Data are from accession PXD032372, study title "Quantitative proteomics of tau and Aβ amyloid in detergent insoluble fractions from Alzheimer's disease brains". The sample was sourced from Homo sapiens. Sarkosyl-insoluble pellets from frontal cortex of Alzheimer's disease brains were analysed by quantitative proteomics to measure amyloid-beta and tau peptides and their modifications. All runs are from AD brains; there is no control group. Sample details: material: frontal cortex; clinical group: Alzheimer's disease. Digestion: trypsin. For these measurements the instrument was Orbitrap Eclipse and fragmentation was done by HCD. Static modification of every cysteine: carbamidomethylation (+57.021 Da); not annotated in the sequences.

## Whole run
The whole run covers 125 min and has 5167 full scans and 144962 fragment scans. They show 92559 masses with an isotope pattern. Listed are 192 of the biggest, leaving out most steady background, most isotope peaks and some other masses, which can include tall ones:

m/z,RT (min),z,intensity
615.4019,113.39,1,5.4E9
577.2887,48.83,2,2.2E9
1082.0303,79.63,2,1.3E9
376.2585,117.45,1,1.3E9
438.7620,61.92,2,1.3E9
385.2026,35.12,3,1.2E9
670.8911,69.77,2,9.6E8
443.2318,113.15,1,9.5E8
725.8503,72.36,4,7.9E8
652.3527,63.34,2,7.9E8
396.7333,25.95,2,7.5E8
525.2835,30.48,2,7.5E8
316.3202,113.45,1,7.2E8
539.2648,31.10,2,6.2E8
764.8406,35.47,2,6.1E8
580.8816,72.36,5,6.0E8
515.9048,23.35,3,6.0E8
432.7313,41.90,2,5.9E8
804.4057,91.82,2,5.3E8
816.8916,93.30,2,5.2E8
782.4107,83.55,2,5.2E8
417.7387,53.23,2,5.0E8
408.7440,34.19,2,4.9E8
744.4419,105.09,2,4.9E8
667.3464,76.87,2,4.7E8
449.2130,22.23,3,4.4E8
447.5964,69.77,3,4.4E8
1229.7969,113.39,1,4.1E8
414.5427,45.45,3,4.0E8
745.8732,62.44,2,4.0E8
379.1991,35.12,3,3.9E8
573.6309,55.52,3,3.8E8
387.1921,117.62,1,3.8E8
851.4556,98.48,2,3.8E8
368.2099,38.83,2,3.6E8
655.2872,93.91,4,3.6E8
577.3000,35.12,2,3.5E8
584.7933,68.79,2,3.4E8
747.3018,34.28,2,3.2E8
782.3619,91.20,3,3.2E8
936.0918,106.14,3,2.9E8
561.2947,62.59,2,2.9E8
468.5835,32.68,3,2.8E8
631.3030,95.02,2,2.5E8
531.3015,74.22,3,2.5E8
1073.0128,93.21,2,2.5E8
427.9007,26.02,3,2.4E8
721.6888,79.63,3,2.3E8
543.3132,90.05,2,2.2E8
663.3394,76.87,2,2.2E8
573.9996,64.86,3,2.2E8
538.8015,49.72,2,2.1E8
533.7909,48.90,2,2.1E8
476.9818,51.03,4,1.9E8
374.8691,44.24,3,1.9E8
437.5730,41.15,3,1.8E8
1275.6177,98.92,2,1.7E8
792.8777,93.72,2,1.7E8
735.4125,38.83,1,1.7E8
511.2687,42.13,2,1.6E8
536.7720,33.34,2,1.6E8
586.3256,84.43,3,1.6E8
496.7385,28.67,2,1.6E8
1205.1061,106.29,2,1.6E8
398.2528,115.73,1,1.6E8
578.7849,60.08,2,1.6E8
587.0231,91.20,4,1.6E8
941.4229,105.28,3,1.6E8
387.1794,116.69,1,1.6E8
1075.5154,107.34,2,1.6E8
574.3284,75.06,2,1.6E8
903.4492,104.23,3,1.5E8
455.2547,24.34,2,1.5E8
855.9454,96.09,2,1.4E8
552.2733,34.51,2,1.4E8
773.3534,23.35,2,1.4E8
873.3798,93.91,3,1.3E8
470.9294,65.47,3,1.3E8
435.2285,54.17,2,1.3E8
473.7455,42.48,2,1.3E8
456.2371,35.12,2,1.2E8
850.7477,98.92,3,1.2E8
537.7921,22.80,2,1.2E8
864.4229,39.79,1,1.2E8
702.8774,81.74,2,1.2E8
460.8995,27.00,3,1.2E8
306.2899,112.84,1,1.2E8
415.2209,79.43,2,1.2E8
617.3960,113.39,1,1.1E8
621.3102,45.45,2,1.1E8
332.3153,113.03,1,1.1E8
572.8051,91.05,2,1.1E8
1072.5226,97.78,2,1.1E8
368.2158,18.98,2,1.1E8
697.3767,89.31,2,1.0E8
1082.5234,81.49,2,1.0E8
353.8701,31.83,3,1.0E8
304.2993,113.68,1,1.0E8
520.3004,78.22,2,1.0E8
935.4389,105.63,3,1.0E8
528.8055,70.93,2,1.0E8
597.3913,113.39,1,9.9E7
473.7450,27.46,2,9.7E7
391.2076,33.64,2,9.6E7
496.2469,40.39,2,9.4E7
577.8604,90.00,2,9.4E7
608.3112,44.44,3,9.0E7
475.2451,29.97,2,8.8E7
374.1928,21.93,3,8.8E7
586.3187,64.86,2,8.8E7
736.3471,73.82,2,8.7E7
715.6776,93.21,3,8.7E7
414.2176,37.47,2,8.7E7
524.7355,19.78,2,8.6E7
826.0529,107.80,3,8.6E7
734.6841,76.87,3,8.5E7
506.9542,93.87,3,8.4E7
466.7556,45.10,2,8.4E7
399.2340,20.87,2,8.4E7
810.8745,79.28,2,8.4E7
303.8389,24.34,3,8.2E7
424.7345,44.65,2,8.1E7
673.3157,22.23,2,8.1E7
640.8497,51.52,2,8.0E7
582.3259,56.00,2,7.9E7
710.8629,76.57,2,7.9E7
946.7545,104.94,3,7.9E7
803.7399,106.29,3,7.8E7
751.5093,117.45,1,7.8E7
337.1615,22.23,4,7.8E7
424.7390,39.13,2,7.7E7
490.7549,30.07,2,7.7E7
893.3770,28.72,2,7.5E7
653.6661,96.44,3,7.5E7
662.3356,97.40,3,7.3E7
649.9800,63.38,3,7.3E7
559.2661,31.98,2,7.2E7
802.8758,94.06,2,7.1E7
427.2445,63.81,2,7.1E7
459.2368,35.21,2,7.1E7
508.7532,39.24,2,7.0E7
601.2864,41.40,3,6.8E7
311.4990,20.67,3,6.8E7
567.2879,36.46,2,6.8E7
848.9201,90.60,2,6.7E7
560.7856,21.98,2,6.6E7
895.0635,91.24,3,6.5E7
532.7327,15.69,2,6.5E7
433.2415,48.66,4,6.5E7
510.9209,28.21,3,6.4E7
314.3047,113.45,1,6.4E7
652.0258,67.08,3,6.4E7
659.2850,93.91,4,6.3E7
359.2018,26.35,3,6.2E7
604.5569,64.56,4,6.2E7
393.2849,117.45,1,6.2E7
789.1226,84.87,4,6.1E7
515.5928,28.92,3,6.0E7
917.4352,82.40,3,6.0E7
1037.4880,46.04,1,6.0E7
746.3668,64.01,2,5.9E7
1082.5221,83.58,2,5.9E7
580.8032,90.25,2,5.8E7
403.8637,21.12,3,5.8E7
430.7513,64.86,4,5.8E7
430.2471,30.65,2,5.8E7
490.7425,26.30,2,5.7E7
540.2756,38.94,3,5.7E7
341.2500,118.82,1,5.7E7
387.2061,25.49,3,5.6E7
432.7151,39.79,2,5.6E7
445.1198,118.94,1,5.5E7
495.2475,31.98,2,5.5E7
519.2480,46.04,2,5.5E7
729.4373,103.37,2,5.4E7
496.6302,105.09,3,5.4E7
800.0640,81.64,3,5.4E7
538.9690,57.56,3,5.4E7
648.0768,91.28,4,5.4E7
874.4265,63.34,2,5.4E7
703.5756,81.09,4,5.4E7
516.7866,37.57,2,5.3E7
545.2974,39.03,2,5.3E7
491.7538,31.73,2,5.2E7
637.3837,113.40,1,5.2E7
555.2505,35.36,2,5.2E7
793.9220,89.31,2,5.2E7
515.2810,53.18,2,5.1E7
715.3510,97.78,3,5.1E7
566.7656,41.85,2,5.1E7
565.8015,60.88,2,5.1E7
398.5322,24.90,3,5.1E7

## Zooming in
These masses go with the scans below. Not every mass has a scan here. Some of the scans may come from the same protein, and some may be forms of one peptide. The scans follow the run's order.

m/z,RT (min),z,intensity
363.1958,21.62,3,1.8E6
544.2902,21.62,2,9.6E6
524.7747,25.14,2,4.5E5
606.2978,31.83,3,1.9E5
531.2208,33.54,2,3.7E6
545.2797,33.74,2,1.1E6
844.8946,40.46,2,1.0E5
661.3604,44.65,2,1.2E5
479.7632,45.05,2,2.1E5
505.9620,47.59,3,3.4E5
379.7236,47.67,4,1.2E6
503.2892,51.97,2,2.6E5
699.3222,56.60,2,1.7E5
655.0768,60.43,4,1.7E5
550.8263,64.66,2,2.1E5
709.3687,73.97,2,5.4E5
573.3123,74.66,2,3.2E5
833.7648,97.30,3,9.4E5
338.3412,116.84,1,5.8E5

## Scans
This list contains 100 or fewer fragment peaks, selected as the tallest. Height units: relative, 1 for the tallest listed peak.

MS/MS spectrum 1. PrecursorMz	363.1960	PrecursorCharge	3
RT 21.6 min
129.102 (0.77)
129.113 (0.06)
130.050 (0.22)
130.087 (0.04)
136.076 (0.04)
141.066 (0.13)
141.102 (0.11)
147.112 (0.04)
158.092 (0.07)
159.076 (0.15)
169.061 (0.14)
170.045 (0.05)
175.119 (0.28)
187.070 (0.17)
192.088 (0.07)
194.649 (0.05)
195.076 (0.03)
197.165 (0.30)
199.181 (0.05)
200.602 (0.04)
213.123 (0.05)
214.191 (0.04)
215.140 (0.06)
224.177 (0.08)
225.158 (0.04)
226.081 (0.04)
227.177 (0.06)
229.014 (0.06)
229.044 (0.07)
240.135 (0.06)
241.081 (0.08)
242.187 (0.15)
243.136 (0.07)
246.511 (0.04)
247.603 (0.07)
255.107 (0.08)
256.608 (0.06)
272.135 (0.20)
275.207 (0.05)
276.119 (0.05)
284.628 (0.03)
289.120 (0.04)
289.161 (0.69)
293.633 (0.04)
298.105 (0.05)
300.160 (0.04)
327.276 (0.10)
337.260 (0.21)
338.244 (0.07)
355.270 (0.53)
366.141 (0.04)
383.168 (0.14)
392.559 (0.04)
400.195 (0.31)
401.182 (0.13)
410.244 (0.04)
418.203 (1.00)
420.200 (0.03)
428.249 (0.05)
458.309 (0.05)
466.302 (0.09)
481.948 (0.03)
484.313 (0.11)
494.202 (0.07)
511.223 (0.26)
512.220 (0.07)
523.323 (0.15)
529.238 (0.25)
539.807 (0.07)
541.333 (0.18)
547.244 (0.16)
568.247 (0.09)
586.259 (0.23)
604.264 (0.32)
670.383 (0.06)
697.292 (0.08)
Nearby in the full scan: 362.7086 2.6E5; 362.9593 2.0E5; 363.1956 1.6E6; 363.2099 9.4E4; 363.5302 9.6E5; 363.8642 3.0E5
Top hit: KLLEGEENR - 0.99
Peak identities:
- y1, 175.119
- y2, 289.161
- y3, 418.203
- y4, 547.244
- y5, 604.264
- b2, 242.187
- b3, 355.270
- b4, 484.313
- b5, 541.333
- b6, 670.383
- y1-17, 158.092
- y2-17, 272.135
- y3-18, 400.195
- y3-17, 401.182
- y3-18(2+), 200.602
- y4-18, 529.238
- y5-18, 586.259
- y5-18(2+), 293.633
- b2-18, 224.177
- b2-17, 225.158
- b3-18, 337.260
- b3-17, 338.244
- b4-18, 466.302
- b5-18, 523.323
- a2, 214.191
- a3, 327.276
- int(EG-28), 159.076
- int(EG-18), 169.061
- int(EG), 187.070
- int(LL-28), 199.181
- int(LE-28), 215.140
- int(LL), 227.177
- int(LE), 243.136
- imm R, 129.113

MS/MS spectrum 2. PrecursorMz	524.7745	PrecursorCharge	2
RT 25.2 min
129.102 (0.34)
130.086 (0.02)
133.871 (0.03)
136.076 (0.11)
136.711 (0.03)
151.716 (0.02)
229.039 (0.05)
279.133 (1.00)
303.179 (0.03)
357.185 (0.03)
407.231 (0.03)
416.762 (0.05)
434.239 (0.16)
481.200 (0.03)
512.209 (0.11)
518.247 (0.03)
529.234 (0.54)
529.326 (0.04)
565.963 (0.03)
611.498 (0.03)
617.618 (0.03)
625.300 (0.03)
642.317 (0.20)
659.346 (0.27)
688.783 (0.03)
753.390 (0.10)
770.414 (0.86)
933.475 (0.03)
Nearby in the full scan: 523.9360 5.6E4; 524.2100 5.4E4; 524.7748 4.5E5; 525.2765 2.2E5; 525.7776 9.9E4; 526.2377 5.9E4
Top hit: RAEGDIKPY - 0.99
Peak identities:
- y2, 279.133
- y3, 407.231
- b3, 357.185
- b5, 529.234
- b6, 642.317
- b7, 770.414
- b8(2+), 434.239
- b5-17, 512.209
- b6-17, 625.300
- b7-17, 753.390
- imm Y, 136.076

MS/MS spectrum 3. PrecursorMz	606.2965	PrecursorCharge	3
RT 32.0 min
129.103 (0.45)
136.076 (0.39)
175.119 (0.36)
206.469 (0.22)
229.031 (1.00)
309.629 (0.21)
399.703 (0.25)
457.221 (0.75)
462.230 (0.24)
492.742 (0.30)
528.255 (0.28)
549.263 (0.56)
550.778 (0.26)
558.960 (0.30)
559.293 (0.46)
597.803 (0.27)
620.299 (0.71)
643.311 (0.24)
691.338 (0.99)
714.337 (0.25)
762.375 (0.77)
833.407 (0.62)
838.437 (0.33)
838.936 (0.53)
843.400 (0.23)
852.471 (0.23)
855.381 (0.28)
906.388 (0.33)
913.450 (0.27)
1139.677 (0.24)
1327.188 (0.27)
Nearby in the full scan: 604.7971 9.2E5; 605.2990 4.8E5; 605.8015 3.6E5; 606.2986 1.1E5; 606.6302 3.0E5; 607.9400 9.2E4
Top hit: KQQEEAQAAAAAASAESR - 0.99
Peak identities:
- y1, 175.119
- y4, 462.230
- y5, 549.263
- y6, 620.299
- y7, 691.338
- y8, 762.375
- y9, 833.407
- b5, 643.311
- b6, 714.337
- b8, 913.450
- b8(2+), 457.221
- b9(2+), 492.742
- b10(2+), 528.255

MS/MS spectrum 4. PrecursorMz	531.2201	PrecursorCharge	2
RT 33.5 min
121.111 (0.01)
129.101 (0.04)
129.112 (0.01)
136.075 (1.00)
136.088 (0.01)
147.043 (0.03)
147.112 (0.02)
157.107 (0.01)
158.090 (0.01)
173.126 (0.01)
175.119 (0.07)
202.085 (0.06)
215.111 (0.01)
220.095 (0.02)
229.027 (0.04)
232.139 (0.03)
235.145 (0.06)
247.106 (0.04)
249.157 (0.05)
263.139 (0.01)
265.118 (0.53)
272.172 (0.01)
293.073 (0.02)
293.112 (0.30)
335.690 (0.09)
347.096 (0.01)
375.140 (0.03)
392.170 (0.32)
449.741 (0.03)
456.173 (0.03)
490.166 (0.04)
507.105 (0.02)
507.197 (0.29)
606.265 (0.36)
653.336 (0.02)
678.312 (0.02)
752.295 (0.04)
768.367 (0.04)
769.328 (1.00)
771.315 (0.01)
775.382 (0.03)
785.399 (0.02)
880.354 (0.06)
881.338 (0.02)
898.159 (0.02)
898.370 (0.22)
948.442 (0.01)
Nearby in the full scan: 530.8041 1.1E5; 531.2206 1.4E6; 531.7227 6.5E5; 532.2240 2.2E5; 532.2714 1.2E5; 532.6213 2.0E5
Top hit: unassigned

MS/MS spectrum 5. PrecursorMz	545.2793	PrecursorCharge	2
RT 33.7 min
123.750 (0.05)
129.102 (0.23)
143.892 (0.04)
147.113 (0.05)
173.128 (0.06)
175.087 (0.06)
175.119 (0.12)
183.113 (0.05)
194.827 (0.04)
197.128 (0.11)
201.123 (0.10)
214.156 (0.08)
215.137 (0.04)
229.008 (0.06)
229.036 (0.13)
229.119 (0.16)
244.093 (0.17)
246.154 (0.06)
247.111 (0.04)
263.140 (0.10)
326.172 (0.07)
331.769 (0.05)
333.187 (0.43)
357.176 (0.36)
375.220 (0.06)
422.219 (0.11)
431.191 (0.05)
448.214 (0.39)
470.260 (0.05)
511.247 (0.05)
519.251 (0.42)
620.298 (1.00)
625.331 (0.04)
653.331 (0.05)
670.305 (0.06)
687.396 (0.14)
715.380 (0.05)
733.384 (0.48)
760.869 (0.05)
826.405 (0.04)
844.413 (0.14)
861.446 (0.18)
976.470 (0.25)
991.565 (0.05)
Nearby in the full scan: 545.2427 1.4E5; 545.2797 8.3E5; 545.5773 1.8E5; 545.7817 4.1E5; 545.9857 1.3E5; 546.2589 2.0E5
Top hit: LDQLTAN[Deamidated]SAR - 0.98
Peak identities:
- y1, 175.119
- y2, 246.154
- y3, 333.187
- y4, 448.214
- y5, 519.251
- y6, 620.298
- y7, 733.384
- y8, 861.446
- y9, 976.470
- b2, 229.119
- b3, 357.176
- b4, 470.260
- y4-17, 431.191
- y8-18(2+), 422.219
- a2, 201.123
- int(LT-18), 197.128
- int(LT), 215.137
- int(DQ), 244.093

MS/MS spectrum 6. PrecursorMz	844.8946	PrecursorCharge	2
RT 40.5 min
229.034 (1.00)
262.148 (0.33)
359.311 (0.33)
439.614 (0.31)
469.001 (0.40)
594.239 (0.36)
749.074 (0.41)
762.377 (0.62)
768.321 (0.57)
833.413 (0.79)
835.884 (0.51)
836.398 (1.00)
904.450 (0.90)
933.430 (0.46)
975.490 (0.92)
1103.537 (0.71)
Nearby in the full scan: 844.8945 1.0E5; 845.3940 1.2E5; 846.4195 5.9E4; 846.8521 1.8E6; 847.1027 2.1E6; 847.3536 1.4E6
Top hit: QQEEAQAAAAAASAESR - 0.90
Peak identities:
- y2, 262.148
- y8, 762.377
- y9, 833.413
- y10, 904.450
- y11, 975.490
- y12, 1103.537
- b7-17, 768.321
- precursor-18(2+), 835.884

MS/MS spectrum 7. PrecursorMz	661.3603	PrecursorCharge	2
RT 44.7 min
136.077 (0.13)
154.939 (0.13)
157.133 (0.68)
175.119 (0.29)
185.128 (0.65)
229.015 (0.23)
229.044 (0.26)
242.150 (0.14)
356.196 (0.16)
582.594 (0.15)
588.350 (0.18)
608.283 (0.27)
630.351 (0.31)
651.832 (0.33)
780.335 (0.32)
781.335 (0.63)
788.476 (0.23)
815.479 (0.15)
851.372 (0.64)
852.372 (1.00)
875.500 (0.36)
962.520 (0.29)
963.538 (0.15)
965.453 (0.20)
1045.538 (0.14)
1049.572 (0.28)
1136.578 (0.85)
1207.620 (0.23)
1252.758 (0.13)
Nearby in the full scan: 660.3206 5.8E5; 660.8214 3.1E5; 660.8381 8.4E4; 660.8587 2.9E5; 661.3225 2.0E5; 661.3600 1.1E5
Top hit: LASSSSSLQTAIR as its M+1 isotope - 0.99
Peak identities:
- y1, 175.119
- y5, 588.350
- y7, 788.476
- y8, 875.500
- y9, 962.520
- y10, 1049.572
- y11, 1136.578
- y12, 1207.620
- b2, 185.128
- a2, 157.133
- int(LQ), 242.150

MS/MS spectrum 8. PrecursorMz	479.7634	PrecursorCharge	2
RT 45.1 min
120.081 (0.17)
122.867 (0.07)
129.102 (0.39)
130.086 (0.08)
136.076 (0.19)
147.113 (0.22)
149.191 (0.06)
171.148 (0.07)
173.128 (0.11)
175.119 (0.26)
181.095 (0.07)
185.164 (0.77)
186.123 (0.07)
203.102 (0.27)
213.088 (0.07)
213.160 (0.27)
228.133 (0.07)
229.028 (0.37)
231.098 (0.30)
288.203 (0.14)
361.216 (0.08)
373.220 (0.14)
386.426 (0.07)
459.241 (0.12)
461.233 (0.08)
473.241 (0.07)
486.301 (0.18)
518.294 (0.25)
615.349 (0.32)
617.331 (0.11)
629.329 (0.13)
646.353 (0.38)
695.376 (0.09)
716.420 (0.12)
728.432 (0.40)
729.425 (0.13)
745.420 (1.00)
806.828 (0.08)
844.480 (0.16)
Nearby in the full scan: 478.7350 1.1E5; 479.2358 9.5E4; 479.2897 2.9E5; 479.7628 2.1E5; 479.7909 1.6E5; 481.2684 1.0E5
Top hit: TELEITPR - 0.99
Peak identities:
- y1, 175.119
- y3, 373.220
- y4, 486.301
- y5, 615.349
- y6, 728.432
- b2, 231.098
- b2-18, 213.088
- a2, 203.102

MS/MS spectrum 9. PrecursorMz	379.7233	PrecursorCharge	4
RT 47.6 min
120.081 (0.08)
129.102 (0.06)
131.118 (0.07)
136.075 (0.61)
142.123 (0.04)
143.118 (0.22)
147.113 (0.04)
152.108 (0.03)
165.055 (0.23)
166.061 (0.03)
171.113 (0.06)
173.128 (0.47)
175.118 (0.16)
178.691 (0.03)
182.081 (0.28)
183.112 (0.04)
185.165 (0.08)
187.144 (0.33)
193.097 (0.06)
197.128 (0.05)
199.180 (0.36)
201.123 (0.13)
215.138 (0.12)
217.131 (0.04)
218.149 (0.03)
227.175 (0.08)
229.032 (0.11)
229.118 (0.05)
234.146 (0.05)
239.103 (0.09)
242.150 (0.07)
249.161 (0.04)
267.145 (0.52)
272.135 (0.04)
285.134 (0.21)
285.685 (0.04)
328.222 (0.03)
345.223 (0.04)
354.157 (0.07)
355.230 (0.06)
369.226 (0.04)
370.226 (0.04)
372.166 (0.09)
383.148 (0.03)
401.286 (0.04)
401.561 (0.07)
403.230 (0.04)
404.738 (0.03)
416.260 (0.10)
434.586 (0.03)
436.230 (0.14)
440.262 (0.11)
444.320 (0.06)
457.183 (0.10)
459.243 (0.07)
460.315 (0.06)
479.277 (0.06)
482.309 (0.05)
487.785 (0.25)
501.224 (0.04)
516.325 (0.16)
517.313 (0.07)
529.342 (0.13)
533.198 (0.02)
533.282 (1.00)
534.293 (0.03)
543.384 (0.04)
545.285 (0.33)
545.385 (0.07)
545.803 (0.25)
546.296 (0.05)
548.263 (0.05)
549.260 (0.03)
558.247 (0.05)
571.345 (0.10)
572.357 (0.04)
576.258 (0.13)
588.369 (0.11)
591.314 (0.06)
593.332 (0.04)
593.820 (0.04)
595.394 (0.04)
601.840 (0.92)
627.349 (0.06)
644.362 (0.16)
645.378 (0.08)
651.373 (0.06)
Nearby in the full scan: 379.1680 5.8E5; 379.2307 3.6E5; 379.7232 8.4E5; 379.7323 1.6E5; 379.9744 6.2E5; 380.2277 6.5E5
Top hit: ITVLDQHLRPPAR - 0.95
Peak identities:
- y1, 175.118
- y4, 440.262
- y6(2+), 355.230
- y8(2+), 487.785
- y10(2+), 601.840
- y10(3+), 401.561
- y11(2+), 651.373
- y11(3+), 434.586
- b2, 215.138
- y8-17(2+), 479.277
- y10-17(2+), 593.332
- b2-18, 197.128
- b11-17(2+), 627.349
- a2, 187.144

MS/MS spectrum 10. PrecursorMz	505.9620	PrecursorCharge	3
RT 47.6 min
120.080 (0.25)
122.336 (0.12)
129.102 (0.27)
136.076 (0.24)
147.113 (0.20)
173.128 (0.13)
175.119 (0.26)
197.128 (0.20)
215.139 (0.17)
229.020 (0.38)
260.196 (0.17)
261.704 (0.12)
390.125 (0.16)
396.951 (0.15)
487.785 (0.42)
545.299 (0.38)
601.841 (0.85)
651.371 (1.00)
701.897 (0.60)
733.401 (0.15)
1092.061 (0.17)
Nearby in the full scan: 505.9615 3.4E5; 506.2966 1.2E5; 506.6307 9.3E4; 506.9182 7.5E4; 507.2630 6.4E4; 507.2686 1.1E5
Same neutral mass as scan 9, at another charge and at about the same time. The peaks in common include that scan's b2, y1, y8(2+), y10(2+) and y11(2+).
Top hit: ITVLDQHLRPPAR - 0.99
Peak identities:
- y1, 175.119
- y8(2+), 487.785
- y9(2+), 545.299
- y10(2+), 601.841
- y11(2+), 651.371
- y12(2+), 701.897
- b2, 215.139
- b2-18, 197.128

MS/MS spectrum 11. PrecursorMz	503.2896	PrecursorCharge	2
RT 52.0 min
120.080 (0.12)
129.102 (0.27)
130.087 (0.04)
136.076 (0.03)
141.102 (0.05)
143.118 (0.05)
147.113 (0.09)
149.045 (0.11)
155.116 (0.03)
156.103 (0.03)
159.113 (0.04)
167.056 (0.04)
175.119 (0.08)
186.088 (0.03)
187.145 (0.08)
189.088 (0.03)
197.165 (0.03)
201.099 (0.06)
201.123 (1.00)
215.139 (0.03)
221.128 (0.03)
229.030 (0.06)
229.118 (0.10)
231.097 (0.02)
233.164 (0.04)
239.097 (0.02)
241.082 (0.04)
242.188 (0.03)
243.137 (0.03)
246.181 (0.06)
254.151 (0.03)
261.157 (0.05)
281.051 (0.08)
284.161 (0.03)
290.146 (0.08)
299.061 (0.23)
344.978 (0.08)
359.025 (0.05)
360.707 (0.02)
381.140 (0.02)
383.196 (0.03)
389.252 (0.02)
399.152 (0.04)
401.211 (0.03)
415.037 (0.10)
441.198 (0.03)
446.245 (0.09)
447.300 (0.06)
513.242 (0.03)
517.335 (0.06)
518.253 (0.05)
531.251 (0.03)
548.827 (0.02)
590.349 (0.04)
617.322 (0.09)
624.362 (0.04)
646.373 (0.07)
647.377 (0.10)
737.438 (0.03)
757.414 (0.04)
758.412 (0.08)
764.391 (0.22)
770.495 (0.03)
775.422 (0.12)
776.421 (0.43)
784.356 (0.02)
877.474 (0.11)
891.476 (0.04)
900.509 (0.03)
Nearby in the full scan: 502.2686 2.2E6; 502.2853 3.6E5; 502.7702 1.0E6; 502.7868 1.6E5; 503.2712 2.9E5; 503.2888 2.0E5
Top hit: KLFVLDDR - 0.90
Peak identities:
- y1, 175.119
- y2, 290.146
- y4, 518.253
- y5, 617.322
- y6, 764.391
- y7, 877.474
- b2, 242.188
- b3, 389.252
- imm F, 120.080

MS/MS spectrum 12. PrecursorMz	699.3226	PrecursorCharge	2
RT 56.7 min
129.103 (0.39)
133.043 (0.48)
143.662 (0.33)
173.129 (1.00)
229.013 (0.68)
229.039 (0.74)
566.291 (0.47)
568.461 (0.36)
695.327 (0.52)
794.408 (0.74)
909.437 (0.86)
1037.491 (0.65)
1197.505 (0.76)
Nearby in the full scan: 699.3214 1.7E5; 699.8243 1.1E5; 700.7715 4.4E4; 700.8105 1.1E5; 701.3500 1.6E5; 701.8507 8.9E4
Top hit: SLCQDVEYEVR - 0.99
Peak identities:
- y4, 566.291
- y5, 695.327
- y6, 794.408
- y7, 909.437
- y8, 1037.491
- y9, 1197.505
- a2, 173.129
- imm C(cam), 133.043

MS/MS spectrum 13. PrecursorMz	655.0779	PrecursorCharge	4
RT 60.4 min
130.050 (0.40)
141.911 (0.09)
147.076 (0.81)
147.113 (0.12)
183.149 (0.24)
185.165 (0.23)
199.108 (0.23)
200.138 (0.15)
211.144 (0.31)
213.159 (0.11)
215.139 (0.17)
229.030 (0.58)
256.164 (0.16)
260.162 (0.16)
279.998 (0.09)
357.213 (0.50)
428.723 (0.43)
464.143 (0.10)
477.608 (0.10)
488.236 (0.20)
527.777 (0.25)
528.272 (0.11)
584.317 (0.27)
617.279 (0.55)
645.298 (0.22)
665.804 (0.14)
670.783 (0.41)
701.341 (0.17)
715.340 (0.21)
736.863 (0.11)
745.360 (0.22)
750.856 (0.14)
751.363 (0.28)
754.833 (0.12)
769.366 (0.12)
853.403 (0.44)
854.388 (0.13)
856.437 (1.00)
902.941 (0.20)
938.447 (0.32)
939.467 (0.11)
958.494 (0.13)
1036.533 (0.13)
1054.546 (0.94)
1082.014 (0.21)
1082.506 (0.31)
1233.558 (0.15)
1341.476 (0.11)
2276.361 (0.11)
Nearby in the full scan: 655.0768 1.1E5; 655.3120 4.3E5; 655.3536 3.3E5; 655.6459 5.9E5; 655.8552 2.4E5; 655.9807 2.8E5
Top hit: IVEISAEAVSETVCGNKPAESDRR - 0.90
Peak identities:
- y8, 958.494
- y11(2+), 645.298
- y13(2+), 745.360
- y15(2+), 853.403
- y16(2+), 902.941
- y17(2+), 938.447
- y20(2+), 1082.014
- b2, 213.159
- y6-18, 715.340
- y9-18, 1054.546
- y9-18(2+), 527.777
- y9-17(2+), 528.272
- y13-17(2+), 736.863
- a2, 185.165

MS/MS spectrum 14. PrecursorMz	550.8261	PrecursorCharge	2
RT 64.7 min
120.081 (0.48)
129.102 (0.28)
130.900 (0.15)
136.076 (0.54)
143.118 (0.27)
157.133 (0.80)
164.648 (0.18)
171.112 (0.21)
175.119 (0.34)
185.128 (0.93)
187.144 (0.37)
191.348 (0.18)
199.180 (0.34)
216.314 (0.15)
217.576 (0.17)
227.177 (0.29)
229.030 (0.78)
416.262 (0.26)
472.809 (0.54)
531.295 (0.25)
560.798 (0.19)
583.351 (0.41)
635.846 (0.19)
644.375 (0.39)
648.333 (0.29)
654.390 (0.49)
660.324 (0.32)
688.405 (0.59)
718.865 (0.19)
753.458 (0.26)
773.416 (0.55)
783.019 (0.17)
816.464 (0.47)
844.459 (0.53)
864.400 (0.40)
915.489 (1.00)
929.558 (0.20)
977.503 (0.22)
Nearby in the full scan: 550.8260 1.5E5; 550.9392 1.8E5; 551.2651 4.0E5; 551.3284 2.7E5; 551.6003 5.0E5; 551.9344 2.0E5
Top hit: LAYVAPTIPR - 0.90
Peak identities:
- y1, 175.119
- y5, 583.351
- y6, 654.390
- y7, 753.458
- b2, 185.128
- a2, 157.133
- imm Y, 136.076

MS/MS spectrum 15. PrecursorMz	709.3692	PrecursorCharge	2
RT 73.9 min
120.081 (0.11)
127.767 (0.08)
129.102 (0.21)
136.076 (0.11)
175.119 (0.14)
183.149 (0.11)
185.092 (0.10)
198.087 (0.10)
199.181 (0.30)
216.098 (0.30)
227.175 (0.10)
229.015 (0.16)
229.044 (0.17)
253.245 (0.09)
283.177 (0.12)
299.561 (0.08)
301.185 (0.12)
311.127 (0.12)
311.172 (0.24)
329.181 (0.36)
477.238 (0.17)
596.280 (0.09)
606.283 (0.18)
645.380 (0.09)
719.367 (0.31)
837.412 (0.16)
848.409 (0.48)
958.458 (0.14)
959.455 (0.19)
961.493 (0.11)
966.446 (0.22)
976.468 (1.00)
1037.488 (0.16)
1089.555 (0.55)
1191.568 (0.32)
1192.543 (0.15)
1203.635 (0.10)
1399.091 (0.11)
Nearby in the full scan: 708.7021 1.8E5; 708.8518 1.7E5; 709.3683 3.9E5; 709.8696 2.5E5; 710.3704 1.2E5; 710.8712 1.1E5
Top hit: NTLIQELESSQR - 0.99
Peak identities:
- y1, 175.119
- y4, 477.238
- y5, 606.283
- y6, 719.367
- y7, 848.409
- y8, 976.468
- y9, 1089.555
- b2, 216.098
- b3, 329.181
- y8-18, 958.458
- b2-18, 198.087
- b3-18, 311.172
- a3, 301.185
- int(LI-28), 199.181
- int(LI), 227.175

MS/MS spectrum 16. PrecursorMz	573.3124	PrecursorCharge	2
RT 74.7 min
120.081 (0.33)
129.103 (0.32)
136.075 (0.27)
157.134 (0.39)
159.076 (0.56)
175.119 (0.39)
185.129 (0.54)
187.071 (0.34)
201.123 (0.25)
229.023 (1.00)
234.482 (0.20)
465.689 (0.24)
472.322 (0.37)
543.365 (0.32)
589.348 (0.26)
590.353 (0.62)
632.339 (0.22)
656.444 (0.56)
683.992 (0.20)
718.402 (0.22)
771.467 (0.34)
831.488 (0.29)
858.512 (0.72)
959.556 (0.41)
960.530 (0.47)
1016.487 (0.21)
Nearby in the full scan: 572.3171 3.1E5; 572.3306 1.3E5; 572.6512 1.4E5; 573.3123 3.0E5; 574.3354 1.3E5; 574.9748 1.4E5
Top hit: DATSDLAIIAR - 0.99
Peak identities:
- y1, 175.119
- y4, 472.322
- y5, 543.365
- y6, 656.444
- y7, 771.467
- y8, 858.512
- y9, 959.556
- b2, 187.071
- a2, 159.076

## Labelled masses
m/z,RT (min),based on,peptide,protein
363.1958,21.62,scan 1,KLLEGEENR,GFAP
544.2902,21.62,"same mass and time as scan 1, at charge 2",KLLEGEENR,GFAP
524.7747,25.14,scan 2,RAEGDIKPY,ATAT1
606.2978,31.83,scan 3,KQQEEAQAAAAAASAESR,SCN2A
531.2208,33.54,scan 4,unknown,-
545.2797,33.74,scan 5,LDQLTAN[Deamidated]SAR,GFAP
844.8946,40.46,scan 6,QQEEAQAAAAAASAESR,SCN2A
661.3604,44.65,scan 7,LASSSSSLQTAIR as its M+1 isotope,PDZD2
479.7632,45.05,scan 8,TELEITPR,PDZD2
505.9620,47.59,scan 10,ITVLDQHLRPPAR,ATAT1
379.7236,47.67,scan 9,ITVLDQHLRPPAR,ATAT1
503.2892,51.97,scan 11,KLFVLDDR,ATAT1
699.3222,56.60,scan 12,SLCQDVEYEVR,PPP4R4
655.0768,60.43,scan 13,IVEISAEAVSETVCGNKPAESDRR,PDZD2
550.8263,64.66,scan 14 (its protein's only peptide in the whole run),LAYVAPTIPR,PPP1R12A (rests on one peptide)
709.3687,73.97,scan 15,NTLIQELESSQR,PPFIA4
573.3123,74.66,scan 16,DATSDLAIIAR,DHX38
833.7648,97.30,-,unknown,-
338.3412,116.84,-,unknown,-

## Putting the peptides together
- Scans 1 and 5: 2 peptides of Glial fibrillary acidic protein (GFAP, P14136). These scans cover residues 127-136 and 368-376 of its 432 residues.
- Scans 2, 9, 10 and 11: 3 peptides of Alpha-tubulin N-acetyltransferase 1 (ATAT1, Q5SQI0). These scans cover residues 15-27, 103-110 and 227-235 of its 421 residues.
- Scans 3 and 6: 2 peptides of Sodium channel protein type 2 subunit alpha (SCN2A, Q99250). These scans cover residues 455-472 of its 2005 residues.
- Scans 7, 8 and 13: 3 peptides of PDZ domain-containing protein 2 (PDZD2, O15018). These scans cover residues 2092-2115, 2167-2179 and 2512-2519 of its 2839 residues.